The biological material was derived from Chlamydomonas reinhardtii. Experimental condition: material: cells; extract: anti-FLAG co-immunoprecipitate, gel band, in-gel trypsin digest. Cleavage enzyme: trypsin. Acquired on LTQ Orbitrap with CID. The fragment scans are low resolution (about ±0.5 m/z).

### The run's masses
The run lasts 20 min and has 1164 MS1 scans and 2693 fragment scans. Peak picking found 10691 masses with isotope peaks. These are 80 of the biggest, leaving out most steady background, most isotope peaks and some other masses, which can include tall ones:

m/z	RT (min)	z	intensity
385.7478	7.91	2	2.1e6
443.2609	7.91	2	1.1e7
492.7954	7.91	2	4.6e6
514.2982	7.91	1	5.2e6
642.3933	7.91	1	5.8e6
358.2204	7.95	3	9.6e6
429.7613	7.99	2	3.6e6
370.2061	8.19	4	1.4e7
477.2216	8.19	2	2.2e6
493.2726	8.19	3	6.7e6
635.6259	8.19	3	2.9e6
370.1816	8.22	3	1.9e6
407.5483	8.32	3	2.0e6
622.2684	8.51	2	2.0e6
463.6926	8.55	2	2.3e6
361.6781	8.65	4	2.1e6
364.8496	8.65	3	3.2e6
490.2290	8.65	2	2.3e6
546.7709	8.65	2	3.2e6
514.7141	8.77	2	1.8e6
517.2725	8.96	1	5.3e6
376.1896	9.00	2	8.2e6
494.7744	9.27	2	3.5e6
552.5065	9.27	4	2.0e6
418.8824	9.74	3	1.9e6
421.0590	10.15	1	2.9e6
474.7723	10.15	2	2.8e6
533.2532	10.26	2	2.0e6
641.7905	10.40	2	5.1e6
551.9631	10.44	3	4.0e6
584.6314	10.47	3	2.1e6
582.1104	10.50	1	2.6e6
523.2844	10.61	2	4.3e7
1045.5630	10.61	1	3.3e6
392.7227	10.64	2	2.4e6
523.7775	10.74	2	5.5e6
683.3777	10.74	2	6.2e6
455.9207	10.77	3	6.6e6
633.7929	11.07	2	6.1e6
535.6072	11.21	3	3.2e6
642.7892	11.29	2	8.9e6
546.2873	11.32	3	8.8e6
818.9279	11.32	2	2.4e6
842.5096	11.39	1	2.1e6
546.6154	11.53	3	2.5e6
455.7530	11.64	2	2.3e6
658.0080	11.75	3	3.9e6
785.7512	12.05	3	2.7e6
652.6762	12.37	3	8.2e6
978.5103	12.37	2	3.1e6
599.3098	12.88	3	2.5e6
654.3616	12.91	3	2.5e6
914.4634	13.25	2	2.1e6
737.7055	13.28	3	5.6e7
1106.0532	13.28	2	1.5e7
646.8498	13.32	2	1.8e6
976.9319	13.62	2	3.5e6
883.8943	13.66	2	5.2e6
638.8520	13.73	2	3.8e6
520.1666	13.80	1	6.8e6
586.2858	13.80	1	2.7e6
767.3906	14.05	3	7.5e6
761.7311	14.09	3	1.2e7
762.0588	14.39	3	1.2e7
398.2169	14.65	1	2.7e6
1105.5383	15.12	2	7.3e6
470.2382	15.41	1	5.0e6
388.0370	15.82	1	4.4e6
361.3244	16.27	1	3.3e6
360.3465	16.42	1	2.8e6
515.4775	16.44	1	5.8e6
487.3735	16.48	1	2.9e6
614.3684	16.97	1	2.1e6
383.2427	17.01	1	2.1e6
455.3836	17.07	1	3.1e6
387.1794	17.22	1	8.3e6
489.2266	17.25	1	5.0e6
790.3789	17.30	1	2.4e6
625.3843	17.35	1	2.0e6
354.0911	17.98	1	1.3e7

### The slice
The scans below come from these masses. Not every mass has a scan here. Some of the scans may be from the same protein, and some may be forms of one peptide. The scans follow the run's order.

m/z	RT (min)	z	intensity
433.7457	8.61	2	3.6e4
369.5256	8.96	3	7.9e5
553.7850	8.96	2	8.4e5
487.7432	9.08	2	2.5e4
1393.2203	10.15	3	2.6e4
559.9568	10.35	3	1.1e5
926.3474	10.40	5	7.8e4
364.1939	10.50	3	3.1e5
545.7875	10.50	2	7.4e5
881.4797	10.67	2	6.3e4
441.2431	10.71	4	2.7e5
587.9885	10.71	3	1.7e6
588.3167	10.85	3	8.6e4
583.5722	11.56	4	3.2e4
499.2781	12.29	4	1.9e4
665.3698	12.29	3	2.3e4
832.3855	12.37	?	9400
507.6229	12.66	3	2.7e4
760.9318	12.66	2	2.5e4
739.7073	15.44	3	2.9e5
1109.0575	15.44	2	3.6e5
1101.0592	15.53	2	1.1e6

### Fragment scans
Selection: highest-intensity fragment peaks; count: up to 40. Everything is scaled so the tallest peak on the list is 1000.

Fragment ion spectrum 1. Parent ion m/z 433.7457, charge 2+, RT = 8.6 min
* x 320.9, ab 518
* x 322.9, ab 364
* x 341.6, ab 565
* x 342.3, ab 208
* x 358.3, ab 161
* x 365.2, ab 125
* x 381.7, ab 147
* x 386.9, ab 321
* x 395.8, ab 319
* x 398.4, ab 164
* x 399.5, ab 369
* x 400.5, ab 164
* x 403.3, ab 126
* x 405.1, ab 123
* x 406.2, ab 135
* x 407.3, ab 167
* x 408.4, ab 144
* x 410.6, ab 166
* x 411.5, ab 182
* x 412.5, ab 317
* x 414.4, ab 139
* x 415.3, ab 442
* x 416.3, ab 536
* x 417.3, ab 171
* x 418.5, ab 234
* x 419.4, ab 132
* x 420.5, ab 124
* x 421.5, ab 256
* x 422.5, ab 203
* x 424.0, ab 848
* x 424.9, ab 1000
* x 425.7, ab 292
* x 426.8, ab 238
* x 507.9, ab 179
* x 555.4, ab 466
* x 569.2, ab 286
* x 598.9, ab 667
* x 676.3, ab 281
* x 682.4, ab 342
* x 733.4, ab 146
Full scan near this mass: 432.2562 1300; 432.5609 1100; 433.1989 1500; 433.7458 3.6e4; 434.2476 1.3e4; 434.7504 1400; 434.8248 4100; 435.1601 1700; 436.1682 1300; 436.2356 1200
Possible sequences: {"AIIEQHR": "95%"}
Fragment annotation: 341.6 -> y5++, 398.4 -> y6++, 424.9 -> parent-H2O++, 555.4 -> b5+, 569.2 -> y4+, 682.4 -> y5+

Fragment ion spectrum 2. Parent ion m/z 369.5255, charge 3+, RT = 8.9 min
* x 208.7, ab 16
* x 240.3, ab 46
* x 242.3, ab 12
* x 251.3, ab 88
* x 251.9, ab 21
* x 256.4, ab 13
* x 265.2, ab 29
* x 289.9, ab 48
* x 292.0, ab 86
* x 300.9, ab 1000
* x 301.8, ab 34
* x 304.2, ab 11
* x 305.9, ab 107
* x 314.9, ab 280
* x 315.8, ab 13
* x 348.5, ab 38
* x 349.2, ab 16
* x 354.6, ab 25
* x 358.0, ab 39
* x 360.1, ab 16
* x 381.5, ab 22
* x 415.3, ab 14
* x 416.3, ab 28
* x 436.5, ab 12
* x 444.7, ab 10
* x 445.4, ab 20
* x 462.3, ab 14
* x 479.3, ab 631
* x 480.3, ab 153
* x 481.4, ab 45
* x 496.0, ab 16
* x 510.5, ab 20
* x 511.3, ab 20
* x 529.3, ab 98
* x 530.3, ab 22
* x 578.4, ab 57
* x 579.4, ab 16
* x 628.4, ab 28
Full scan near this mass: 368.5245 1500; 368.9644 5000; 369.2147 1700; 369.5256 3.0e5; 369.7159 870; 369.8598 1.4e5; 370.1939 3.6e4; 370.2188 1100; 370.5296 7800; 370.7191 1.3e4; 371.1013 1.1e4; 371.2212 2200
Possible sequences: {"SGRDLVNM[Oxidation]AK": "99%"}
Fragment annotation: 240.3 -> y4++, 265.2 -> b5++, 289.9 -> y5++, 305.9 -> b6-H2O++, 314.9 -> b6++, 416.3 -> b4+, 445.4 -> b8++, 479.3 -> y4+, 480.3 -> y4+ M+1, 511.3 -> b5-H2O+, 529.3 -> b5+, 530.3 -> b5+ M+1, 578.4 -> y5+, 579.4 -> y5+ M+1, 628.4 -> b6+

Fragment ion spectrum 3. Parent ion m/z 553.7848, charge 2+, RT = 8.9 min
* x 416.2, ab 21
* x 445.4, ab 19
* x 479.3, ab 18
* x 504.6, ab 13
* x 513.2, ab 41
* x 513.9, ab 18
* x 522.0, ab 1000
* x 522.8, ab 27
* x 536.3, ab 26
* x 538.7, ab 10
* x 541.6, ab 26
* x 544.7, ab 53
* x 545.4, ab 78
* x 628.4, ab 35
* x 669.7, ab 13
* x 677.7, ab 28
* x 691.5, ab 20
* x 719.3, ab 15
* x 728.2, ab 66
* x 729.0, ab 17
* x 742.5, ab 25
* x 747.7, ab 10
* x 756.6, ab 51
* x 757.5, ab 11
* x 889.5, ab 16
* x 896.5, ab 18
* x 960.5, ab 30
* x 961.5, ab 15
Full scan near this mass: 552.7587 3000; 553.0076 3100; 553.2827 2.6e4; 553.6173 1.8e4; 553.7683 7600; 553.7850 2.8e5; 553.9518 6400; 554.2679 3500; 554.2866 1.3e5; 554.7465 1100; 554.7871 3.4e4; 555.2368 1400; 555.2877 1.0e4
Same neutral mass as scan 2, in a different charge state and at about the same time. The peaks in common include scan 2's b4+, b6+ and y4+.
Possible sequences: {"SGRDLVNM[Oxidation]AK": "90%"}
Fragment annotation: 416.2 -> b4+, 479.3 -> y4+, 628.4 -> b6+, 691.5 -> y6+, 742.5 -> b7+, 889.5 -> b8+, 960.5 -> b9+, 961.5 -> b9+ M+1

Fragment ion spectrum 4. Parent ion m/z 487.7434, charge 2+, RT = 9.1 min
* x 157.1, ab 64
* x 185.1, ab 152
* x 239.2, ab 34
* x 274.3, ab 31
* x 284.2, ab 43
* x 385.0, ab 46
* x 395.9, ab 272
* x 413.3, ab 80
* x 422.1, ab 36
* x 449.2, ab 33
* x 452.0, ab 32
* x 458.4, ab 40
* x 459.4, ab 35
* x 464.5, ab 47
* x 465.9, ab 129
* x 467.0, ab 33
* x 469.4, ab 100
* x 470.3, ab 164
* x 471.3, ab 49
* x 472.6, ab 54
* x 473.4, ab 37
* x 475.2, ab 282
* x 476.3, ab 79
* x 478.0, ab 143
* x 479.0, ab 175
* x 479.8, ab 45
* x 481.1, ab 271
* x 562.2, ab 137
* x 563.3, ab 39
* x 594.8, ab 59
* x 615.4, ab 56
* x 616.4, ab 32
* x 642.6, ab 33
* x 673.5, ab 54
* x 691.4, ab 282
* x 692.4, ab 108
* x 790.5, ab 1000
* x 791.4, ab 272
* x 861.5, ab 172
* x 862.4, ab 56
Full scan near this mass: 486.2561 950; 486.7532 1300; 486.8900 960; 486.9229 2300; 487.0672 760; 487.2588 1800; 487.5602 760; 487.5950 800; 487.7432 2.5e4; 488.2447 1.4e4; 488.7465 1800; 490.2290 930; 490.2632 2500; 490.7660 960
Possible sequences: {"IAVENDGEK": "99%"}
Fragment annotation: 157.1 -> a2+, 185.1 -> b2+, 284.2 -> b3+, 395.9 -> y7++, 413.3 -> b4+, 479.0 -> parent-H2O++, 562.2 -> y5+, 563.3 -> y5+ M+1, 673.5 -> y6-H2O+, 691.4 -> y6+, 692.4 -> y6+ M+1, 790.5 -> y7+, 791.4 -> y7+ M+1, 861.5 -> y8+, 862.4 -> y8+ M+1

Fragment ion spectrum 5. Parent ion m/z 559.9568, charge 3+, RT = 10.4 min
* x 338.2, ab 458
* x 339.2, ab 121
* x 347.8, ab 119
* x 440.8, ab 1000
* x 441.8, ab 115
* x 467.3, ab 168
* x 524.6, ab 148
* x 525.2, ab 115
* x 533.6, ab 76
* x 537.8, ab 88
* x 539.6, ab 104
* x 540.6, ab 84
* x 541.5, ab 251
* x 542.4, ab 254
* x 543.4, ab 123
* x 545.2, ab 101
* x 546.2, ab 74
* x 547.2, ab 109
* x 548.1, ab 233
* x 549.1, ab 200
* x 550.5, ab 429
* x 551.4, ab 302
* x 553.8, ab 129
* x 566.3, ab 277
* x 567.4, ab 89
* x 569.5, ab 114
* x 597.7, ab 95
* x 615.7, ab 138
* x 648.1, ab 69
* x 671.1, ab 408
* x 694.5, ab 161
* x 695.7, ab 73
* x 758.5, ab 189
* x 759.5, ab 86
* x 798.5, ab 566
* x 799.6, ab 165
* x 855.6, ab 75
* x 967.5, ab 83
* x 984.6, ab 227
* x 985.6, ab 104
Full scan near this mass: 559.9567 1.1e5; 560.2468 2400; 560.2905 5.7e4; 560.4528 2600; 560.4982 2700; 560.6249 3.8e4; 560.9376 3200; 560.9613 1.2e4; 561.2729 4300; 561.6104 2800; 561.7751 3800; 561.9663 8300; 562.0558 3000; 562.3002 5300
Possible sequences: {"RIAVENDGEKVEYR": "99%"}
Fragment annotation: 338.2 -> y2+, 347.8 -> y5++, 440.8 -> y7++, 467.3 -> y3+, 548.1 -> b10-H2O++, 566.3 -> y4+, 567.4 -> y4+ M+1, 569.5 -> b5+, 671.1 -> b12++, 694.5 -> y5+, 695.7 -> y5+ M+1, 798.5 -> b7+, 799.6 -> b7+ M+1, 855.6 -> b8+, 984.6 -> b9+, 985.6 -> b9+ M+1

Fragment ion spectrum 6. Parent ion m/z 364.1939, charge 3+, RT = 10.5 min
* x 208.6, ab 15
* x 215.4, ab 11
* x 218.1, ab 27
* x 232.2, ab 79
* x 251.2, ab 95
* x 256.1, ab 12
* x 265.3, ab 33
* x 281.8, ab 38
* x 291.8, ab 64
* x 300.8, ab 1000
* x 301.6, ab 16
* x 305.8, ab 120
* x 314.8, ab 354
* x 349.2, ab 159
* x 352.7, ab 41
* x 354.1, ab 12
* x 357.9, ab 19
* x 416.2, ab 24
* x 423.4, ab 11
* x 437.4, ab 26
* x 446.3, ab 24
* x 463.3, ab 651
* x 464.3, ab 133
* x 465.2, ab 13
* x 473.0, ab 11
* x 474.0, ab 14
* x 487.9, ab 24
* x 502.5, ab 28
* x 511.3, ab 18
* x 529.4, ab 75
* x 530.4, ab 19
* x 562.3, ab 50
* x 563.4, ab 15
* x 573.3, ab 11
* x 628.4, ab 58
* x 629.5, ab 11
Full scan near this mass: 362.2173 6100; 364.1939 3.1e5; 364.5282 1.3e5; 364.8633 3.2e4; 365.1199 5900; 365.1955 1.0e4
Against scan 2, the neutral mass is about 15.99 Da lighter. Recurring here: that scan's b4+, b5+, b5++, b6+ and b6++. Shifted by that mass, divided by the ion's charge: scan 2's b8++ to 437.4, y4+ to 463.3, y4++ to 232.2, y5+ to 562.3, y5++ to 281.8.
Possible sequences: {"SGRDLVNMAK": "99%"}
Fragment annotation: 218.1 -> y2+, 232.2 -> y4++, 265.3 -> b5++, 281.8 -> y5++, 305.8 -> b6-H2O++, 314.8 -> b6++, 349.2 -> y3+, 416.2 -> b4+, 437.4 -> b8++, 446.3 -> y4-NH3+, 463.3 -> y4+, 464.3 -> y4+ M+1, 502.5 -> y9++, 529.4 -> b5+, 530.4 -> b5+ M+1, 562.3 -> y5+, 563.4 -> y5+ M+1, 628.4 -> b6+, 629.5 -> b6+ M+1

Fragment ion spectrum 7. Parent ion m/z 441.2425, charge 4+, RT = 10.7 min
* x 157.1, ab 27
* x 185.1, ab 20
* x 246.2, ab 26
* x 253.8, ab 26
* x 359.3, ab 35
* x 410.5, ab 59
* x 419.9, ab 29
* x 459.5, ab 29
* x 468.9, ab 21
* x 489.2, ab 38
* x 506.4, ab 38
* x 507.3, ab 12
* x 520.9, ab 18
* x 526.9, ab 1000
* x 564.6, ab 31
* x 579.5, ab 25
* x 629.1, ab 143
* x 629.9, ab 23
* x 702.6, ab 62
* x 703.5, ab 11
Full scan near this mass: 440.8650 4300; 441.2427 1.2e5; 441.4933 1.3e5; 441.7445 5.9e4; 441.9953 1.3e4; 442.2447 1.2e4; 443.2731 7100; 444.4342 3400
Possible sequences: {"AIIEQHRHDGVFIAR": "99%"}
Fragment annotation: 185.1 -> b2+, 246.2 -> y2+, 253.8 -> y4++, 359.3 -> y3+, 506.4 -> y4+, 507.3 -> y4+ M+1, 526.9 -> y13+++, 564.6 -> y14+++, 579.5 -> b10++, 629.1 -> b11++, 702.6 -> b12++

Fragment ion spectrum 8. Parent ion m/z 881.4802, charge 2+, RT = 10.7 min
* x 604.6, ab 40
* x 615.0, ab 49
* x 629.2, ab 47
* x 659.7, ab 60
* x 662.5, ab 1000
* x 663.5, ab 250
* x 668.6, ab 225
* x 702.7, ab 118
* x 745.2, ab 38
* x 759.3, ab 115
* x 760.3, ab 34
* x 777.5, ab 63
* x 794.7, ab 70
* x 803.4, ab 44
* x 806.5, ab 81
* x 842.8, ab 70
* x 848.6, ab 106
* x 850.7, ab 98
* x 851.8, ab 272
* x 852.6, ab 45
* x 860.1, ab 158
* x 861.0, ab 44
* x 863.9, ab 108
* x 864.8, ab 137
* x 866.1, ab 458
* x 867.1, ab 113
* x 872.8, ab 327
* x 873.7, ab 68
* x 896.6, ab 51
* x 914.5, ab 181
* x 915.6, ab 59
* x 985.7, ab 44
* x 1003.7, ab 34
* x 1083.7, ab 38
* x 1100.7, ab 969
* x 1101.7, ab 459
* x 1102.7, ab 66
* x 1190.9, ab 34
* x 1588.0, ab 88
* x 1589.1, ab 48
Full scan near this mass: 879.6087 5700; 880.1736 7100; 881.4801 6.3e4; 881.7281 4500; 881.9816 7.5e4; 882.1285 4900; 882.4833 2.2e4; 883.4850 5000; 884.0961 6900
Possible sequences: {"AIIEQHRHDGVFIAR": "99%"}
Fragment annotation: 604.6 -> y10++, 662.5 -> y6+, 663.5 -> y6+ M+1, 668.6 -> y11++, 702.7 -> b12++, 777.5 -> y7+, 794.7 -> b14++, 848.6 -> b7+, 872.8 -> parent-H2O++, 896.6 -> y8-H2O+, 914.5 -> y8+, 915.6 -> y8+ M+1, 985.7 -> b8+, 1083.7 -> b9-NH3+, 1100.7 -> b9+, 1101.7 -> b9+ M+1, 1588.0 -> b14+, 1589.1 -> b14+ M+1

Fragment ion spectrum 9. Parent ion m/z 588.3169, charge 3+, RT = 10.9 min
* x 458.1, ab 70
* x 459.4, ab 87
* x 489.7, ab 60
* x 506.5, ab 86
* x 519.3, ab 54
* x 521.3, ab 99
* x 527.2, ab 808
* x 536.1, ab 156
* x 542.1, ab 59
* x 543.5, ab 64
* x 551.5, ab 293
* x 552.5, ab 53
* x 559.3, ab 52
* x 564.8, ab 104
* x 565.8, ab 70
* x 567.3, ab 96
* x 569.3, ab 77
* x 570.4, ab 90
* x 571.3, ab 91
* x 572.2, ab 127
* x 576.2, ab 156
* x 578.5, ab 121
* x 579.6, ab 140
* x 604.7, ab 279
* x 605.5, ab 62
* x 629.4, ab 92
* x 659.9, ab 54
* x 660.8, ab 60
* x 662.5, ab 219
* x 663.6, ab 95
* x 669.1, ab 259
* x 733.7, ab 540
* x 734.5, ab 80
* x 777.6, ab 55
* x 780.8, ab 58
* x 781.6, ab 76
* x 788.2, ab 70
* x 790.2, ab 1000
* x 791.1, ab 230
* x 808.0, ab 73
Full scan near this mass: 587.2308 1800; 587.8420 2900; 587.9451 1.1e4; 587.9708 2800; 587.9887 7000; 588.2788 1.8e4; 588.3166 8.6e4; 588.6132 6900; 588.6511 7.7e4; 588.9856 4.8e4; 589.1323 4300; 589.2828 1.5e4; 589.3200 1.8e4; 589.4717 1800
Compared with scan 8, the neutral mass is about 0.98 Da heavier. Recurring here: scan 8's y6+, y7+, y10++ and y11++.
Possible sequences: {"AIIEQ[Deamidated]HRHDGVFIAR": "80%", "AIIEQHR[Deamidated]HDGVFIAR": "5%", "something unlisted": "15%"}
Fragment annotation under the best match: 506.5 -> y4+, 527.2 -> y13+++, 536.1 -> y9++, 551.5 -> b9++, 604.7 -> y10++, 629.4 -> b11++, 662.5 -> y6+, 663.6 -> y6+ M+1, 669.1 -> y11++, 733.7 -> y12++, 777.6 -> y7+, 790.2 -> y13++

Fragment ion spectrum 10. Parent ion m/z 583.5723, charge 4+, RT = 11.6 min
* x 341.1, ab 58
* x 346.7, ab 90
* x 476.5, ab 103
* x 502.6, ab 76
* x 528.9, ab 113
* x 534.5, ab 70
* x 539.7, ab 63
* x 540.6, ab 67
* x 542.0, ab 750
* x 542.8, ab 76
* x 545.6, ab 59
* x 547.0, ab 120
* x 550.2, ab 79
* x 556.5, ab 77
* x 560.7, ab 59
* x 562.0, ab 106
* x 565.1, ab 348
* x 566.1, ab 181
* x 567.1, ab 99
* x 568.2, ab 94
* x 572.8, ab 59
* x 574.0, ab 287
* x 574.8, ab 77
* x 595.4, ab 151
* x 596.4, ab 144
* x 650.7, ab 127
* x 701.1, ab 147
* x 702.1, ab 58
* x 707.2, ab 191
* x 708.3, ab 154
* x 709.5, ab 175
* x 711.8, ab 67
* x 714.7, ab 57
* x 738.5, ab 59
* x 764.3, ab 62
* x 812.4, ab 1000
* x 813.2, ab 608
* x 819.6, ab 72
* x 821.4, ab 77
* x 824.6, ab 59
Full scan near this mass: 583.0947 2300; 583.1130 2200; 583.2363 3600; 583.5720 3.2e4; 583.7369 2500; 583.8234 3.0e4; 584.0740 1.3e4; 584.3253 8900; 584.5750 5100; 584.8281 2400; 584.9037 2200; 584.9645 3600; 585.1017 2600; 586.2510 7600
Possible sequences: {"QRPNVIPIIEDARHPQ[Deamidated]KYR": "55%", "something unlisted": "45%"}
Fragment annotation: 528.9 -> y8++, 542.0 -> y13+++, 595.4 -> y4+ or b5+, 650.7 -> y10++ or y16+++, 764.3 -> y12++, 812.4 -> y13++

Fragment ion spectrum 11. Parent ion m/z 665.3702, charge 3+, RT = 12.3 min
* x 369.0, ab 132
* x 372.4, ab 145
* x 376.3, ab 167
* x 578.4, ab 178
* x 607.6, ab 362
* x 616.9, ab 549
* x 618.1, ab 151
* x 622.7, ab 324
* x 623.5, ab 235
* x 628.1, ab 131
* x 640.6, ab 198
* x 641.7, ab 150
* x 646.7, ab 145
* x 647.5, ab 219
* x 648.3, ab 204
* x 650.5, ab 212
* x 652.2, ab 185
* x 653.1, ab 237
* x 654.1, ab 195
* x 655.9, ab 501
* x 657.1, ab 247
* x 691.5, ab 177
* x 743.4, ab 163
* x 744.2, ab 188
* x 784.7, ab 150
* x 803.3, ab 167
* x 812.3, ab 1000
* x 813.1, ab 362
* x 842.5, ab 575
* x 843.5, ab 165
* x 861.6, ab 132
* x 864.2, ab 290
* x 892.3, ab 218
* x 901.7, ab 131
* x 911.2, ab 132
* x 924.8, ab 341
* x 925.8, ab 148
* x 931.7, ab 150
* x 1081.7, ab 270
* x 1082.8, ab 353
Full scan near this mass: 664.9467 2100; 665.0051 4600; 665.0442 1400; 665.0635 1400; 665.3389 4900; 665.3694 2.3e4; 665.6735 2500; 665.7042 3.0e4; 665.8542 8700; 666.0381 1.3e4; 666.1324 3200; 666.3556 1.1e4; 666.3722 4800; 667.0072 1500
Possible sequences: {"[Gln->pyro-Glu]-QRPNVIPIIEDARHPQK": "95%"}
Fragment annotation: 369.0 -> y6++, 372.4 -> y3+, 578.4 -> b5+, 616.9 -> b16+++, 691.5 -> b6+, 743.4 -> b13++, 812.3 -> b14++, 864.2 -> y15++, 901.7 -> b8+, 924.8 -> b16++

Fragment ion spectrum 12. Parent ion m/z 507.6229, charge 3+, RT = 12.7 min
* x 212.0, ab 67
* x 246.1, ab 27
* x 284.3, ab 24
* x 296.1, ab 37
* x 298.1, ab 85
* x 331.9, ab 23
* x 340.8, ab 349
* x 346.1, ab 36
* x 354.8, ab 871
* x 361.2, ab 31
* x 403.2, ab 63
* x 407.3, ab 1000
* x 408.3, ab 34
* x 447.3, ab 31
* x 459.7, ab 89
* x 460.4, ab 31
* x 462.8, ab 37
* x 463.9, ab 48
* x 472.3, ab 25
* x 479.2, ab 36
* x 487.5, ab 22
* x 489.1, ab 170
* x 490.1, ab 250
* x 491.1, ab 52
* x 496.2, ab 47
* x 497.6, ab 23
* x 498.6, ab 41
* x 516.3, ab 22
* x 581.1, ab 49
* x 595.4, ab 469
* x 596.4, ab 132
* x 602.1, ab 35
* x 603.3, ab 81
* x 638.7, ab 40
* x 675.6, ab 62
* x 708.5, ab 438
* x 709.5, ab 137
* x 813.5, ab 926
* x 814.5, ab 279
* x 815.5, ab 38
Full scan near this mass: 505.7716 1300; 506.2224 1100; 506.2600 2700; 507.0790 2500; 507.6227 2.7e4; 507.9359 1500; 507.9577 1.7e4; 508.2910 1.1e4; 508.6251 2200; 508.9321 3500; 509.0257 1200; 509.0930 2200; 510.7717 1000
Possible sequences: {"QRPNVIPIIEDAR": "99%"}
Fragment annotation: 246.1 -> y2+, 298.1 -> b5++, 354.8 -> b6++, 361.2 -> y3+, 403.2 -> b7++, 407.3 -> y7++, 459.7 -> b8++, 463.9 -> y8++, 472.3 -> y4-H2O+, 479.2 -> b4-NH3+, 490.1 -> y4+, 491.1 -> y4+ M+1, 496.2 -> b4+, 516.3 -> b9++, 581.1 -> b10++, 595.4 -> b5+, 596.4 -> b5+ M+1, 603.3 -> y5+, 708.5 -> b6+, 709.5 -> b6+ M+1, 813.5 -> y7+, 814.5 -> y7+ M+1

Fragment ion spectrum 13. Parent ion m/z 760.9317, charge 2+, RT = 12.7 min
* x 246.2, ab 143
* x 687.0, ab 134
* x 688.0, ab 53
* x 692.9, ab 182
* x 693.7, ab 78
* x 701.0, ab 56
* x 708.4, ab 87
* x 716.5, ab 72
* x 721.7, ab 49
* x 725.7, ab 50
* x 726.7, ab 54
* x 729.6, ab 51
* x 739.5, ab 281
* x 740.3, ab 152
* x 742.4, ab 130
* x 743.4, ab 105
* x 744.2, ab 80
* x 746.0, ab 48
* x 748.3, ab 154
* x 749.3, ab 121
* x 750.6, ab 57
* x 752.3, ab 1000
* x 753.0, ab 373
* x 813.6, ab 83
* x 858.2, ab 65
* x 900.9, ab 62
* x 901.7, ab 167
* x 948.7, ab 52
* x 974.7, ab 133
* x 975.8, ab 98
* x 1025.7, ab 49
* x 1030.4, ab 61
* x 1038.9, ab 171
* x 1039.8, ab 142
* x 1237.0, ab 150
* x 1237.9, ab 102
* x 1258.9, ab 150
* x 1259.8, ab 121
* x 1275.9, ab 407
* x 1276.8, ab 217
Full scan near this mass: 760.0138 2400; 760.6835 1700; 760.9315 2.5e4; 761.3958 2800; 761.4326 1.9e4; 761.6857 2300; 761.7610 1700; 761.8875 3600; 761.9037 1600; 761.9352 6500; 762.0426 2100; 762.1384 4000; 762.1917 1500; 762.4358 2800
The same neutral mass as scan 12, at another charge and at about the same time. Shared peaks include that scan's b6+, y2+ and y7+.
Possible sequences: {"QRPNVIPIIEDAR": "90%"}
Fragment annotation: 246.2 -> y2+, 708.4 -> b6+, 716.5 -> y6+, 752.3 -> parent-H2O++, 813.6 -> y7+, 900.9 -> b8-H2O+, 901.7 -> b8-NH3+, 1025.7 -> y9+, 1237.0 -> y11+, 1237.9 -> y11+ M+1, 1258.9 -> b11-NH3+, 1259.8 -> b11-NH3+ M+1, 1275.9 -> b11+, 1276.8 -> b11+ M+1

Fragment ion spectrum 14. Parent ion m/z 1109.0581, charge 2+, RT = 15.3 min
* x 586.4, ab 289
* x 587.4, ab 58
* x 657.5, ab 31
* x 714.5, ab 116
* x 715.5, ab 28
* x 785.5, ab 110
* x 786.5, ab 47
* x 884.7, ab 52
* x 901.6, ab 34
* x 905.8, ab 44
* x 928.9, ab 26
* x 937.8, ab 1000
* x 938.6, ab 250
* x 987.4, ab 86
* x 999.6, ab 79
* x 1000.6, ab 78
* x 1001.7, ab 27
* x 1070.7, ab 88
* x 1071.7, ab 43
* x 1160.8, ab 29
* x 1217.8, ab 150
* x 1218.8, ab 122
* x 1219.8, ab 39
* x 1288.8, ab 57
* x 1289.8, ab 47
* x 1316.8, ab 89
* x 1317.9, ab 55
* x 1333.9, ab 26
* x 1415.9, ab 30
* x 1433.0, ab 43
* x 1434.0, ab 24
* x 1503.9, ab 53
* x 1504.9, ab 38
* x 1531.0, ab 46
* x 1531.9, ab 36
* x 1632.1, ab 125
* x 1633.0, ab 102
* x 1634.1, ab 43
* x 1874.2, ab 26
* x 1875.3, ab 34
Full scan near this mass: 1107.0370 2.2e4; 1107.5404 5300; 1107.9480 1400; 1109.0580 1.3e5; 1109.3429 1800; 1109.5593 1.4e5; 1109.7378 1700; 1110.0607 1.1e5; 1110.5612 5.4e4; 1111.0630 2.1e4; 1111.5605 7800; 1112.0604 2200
Possible sequences: {"MLVPM[Oxidation]VDVVFADVAQPDQAR": "98%"}
Fragment annotation: 586.4 -> y5+, 587.4 -> y5+ M+1, 714.5 -> y6+, 715.5 -> y6+ M+1, 785.5 -> y7+, 786.5 -> y7+ M+1, 884.7 -> y8+, 901.6 -> b8+, 937.8 -> y17++, 987.4 -> y18++, 999.6 -> y9+, 1000.6 -> b9+, 1001.7 -> b9+ M+1, 1070.7 -> y10+, 1071.7 -> y10+ M+1, 1217.8 -> y11+, 1218.8 -> b11+, 1219.8 -> b11+ M+1, 1316.8 -> y12+, 1317.9 -> y12+ M+1, 1333.9 -> b12+, 1415.9 -> y13+, 1433.0 -> b13+, 1434.0 -> b13+ M+1, 1503.9 -> b14+, 1504.9 -> b14+ M+1, 1531.0 -> y14+, 1531.9 -> y14+ M+1, 1632.1 -> b15+, 1633.0 -> b15+ M+1, 1874.2 -> y17+, 1875.3 -> y17+ M+1

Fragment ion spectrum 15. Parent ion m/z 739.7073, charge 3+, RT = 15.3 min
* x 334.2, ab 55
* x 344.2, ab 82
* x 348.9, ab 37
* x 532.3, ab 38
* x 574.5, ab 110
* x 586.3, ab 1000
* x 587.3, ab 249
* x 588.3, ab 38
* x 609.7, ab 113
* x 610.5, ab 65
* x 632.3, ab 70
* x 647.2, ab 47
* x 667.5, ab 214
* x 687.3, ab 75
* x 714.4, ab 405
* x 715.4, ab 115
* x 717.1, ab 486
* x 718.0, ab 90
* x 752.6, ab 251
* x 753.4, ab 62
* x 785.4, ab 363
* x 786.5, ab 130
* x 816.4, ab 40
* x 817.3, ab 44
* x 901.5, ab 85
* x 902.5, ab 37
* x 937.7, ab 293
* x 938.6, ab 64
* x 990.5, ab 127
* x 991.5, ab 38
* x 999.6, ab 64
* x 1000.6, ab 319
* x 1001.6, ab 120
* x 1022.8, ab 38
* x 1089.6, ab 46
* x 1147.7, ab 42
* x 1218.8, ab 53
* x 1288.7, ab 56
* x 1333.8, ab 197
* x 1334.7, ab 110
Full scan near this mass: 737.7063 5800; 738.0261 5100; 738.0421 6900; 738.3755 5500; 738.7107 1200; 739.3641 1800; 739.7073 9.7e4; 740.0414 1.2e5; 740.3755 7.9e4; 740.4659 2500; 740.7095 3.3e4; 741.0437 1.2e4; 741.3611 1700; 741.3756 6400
The same neutral mass as scan 14, at another charge and at about the same time. The peaks in common include that scan's b9+, b11+, b12+, y5+, y6+, y7+, y9+ and y17++.
Possible sequences: {"MLVPM[Oxidation]VDVVFADVAQPDQAR": "90%", "M[Oxidation]LVPMVDVVFADVAQPDQAR": "5%"}
Fragment annotation under the best match: 344.2 -> b3+, 574.5 -> b10++, 586.3 -> y5+, 587.3 -> y5+ M+1, 588.3 -> b5+, 609.7 -> b11++ or y11++, 667.5 -> b12++, 687.3 -> b6+, 714.4 -> y6+, 715.4 -> y6+ M+1, 717.1 -> b13++, 752.6 -> b14++, 785.4 -> y7+, 786.5 -> y7+ M+1, 816.4 -> b15++, 901.5 -> b8+, 902.5 -> b8+ M+1, 937.7 -> y17++, 999.6 -> y9+, 1000.6 -> b9+, 1001.6 -> b9+ M+1, 1147.7 -> b10+, 1218.8 -> b11+, 1333.8 -> b12+, 1334.7 -> b12+ M+1

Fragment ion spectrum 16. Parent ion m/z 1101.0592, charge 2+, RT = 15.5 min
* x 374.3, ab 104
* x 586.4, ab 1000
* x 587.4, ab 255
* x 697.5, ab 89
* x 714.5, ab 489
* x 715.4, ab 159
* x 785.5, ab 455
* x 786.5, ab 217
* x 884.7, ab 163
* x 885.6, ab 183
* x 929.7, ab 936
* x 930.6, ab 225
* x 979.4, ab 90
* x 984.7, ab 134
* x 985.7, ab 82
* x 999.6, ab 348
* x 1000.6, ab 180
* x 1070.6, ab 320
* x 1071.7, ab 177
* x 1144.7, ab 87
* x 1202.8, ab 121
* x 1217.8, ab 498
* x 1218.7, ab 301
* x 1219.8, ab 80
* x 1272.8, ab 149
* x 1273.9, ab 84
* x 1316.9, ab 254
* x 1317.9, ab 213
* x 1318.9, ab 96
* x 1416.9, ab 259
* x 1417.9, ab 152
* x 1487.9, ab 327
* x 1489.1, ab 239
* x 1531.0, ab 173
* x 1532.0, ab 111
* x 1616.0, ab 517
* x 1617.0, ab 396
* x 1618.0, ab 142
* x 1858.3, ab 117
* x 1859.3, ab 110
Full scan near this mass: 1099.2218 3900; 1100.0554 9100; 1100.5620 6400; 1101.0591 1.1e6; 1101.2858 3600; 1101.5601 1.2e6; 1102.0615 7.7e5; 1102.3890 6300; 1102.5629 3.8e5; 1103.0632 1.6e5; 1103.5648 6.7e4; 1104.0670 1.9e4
Compared with scan 15, this peptide measures about 16.00 Da lighter. The peaks in common include that scan's y5+, y6+, y7+ and y9+. Shifted by that mass, divided by the ion's charge: that scan's b8+ to 885.6, b9+ to 984.7, b11+ to 1202.8, y17++ to 929.7.
Possible sequences: {"MLVPMVDVVFADVAQPDQAR": "99%"}
Fragment annotation: 374.3 -> y3+, 586.4 -> y5+, 587.4 -> y5+ M+1, 697.5 -> y6-NH3+, 714.5 -> y6+, 715.4 -> y6+ M+1, 785.5 -> y7+, 786.5 -> b7+, 884.7 -> y8+, 885.6 -> b8+, 929.7 -> y17++, 979.4 -> y18++, 984.7 -> b9+, 985.7 -> b9+ M+1, 999.6 -> y9+, 1000.6 -> y9+ M+1, 1070.6 -> y10+, 1071.7 -> y10+ M+1, 1202.8 -> b11+, 1217.8 -> y11+, 1218.7 -> y11+ M+1, 1316.9 -> y12+, 1416.9 -> b13+, 1417.9 -> b13+ M+1, 1487.9 -> b14+, 1489.1 -> b14+ M+1, 1531.0 -> y14+, 1532.0 -> y14+ M+1, 1616.0 -> b15+, 1617.0 -> b15+ M+1

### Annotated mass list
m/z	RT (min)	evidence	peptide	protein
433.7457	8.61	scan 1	AIIEQHR	rRNA 2'-O-methyltransferase fibrillarin (A8IA86)
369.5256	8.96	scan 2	SGRDLVNM[Oxidation]AK	rRNA 2'-O-methyltransferase fibrillarin (A8IA86)
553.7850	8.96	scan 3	SGRDLVNM[Oxidation]AK	rRNA 2'-O-methyltransferase fibrillarin (A8IA86)
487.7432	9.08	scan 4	IAVENDGEK	rRNA 2'-O-methyltransferase fibrillarin (A8IA86)
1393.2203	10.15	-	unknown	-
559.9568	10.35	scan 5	RIAVENDGEKVEYR	rRNA 2'-O-methyltransferase fibrillarin (A8IA86)
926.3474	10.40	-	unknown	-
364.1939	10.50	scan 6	SGRDLVNMAK	rRNA 2'-O-methyltransferase fibrillarin (A8IA86)
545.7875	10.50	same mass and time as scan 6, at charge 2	SGRDLVNMAK	rRNA 2'-O-methyltransferase fibrillarin (A8IA86)
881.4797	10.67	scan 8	AIIEQHRHDGVFIAR	rRNA 2'-O-methyltransferase fibrillarin (A8IA86)
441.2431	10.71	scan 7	AIIEQHRHDGVFIAR	rRNA 2'-O-methyltransferase fibrillarin (A8IA86)
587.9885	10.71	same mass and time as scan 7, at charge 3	AIIEQHRHDGVFIAR	rRNA 2'-O-methyltransferase fibrillarin (A8IA86)
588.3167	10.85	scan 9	AIIEQ[Deamidated]HRHDGVFIAR (site uncertain)	rRNA 2'-O-methyltransferase fibrillarin (A8IA86)
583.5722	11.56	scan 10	QRPNVIPIIEDARHPQ[Deamidated]KYR (uncertain)	rRNA 2'-O-methyltransferase fibrillarin (A8IA86), if the peptide is right
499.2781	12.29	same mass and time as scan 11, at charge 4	[Gln->pyro-Glu]-QRPNVIPIIEDARHPQK	rRNA 2'-O-methyltransferase fibrillarin (A8IA86)
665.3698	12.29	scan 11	[Gln->pyro-Glu]-QRPNVIPIIEDARHPQK	rRNA 2'-O-methyltransferase fibrillarin (A8IA86)
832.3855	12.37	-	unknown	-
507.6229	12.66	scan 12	QRPNVIPIIEDAR	rRNA 2'-O-methyltransferase fibrillarin (A8IA86)
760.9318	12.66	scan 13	QRPNVIPIIEDAR	rRNA 2'-O-methyltransferase fibrillarin (A8IA86)
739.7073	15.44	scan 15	MLVPM[Oxidation]VDVVFADVAQPDQAR (site uncertain)	rRNA 2'-O-methyltransferase fibrillarin (A8IA86)
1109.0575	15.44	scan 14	MLVPM[Oxidation]VDVVFADVAQPDQAR	rRNA 2'-O-methyltransferase fibrillarin (A8IA86)
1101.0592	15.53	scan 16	MLVPMVDVVFADVAQPDQAR	rRNA 2'-O-methyltransferase fibrillarin (A8IA86)

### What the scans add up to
- Scans 1, 2, 3, 4, 5, 6, 7, 8, 9, 11, 12, 13, 14, 15 and 16: 8 peptides of rRNA 2'-O-methyltransferase fibrillarin (CHLRE_02g077300v5, A8IA86). These scans cover residues 80-94, 116-129, 190-216 and 219-238 of its 315 residues. Scan 10 may belong here too.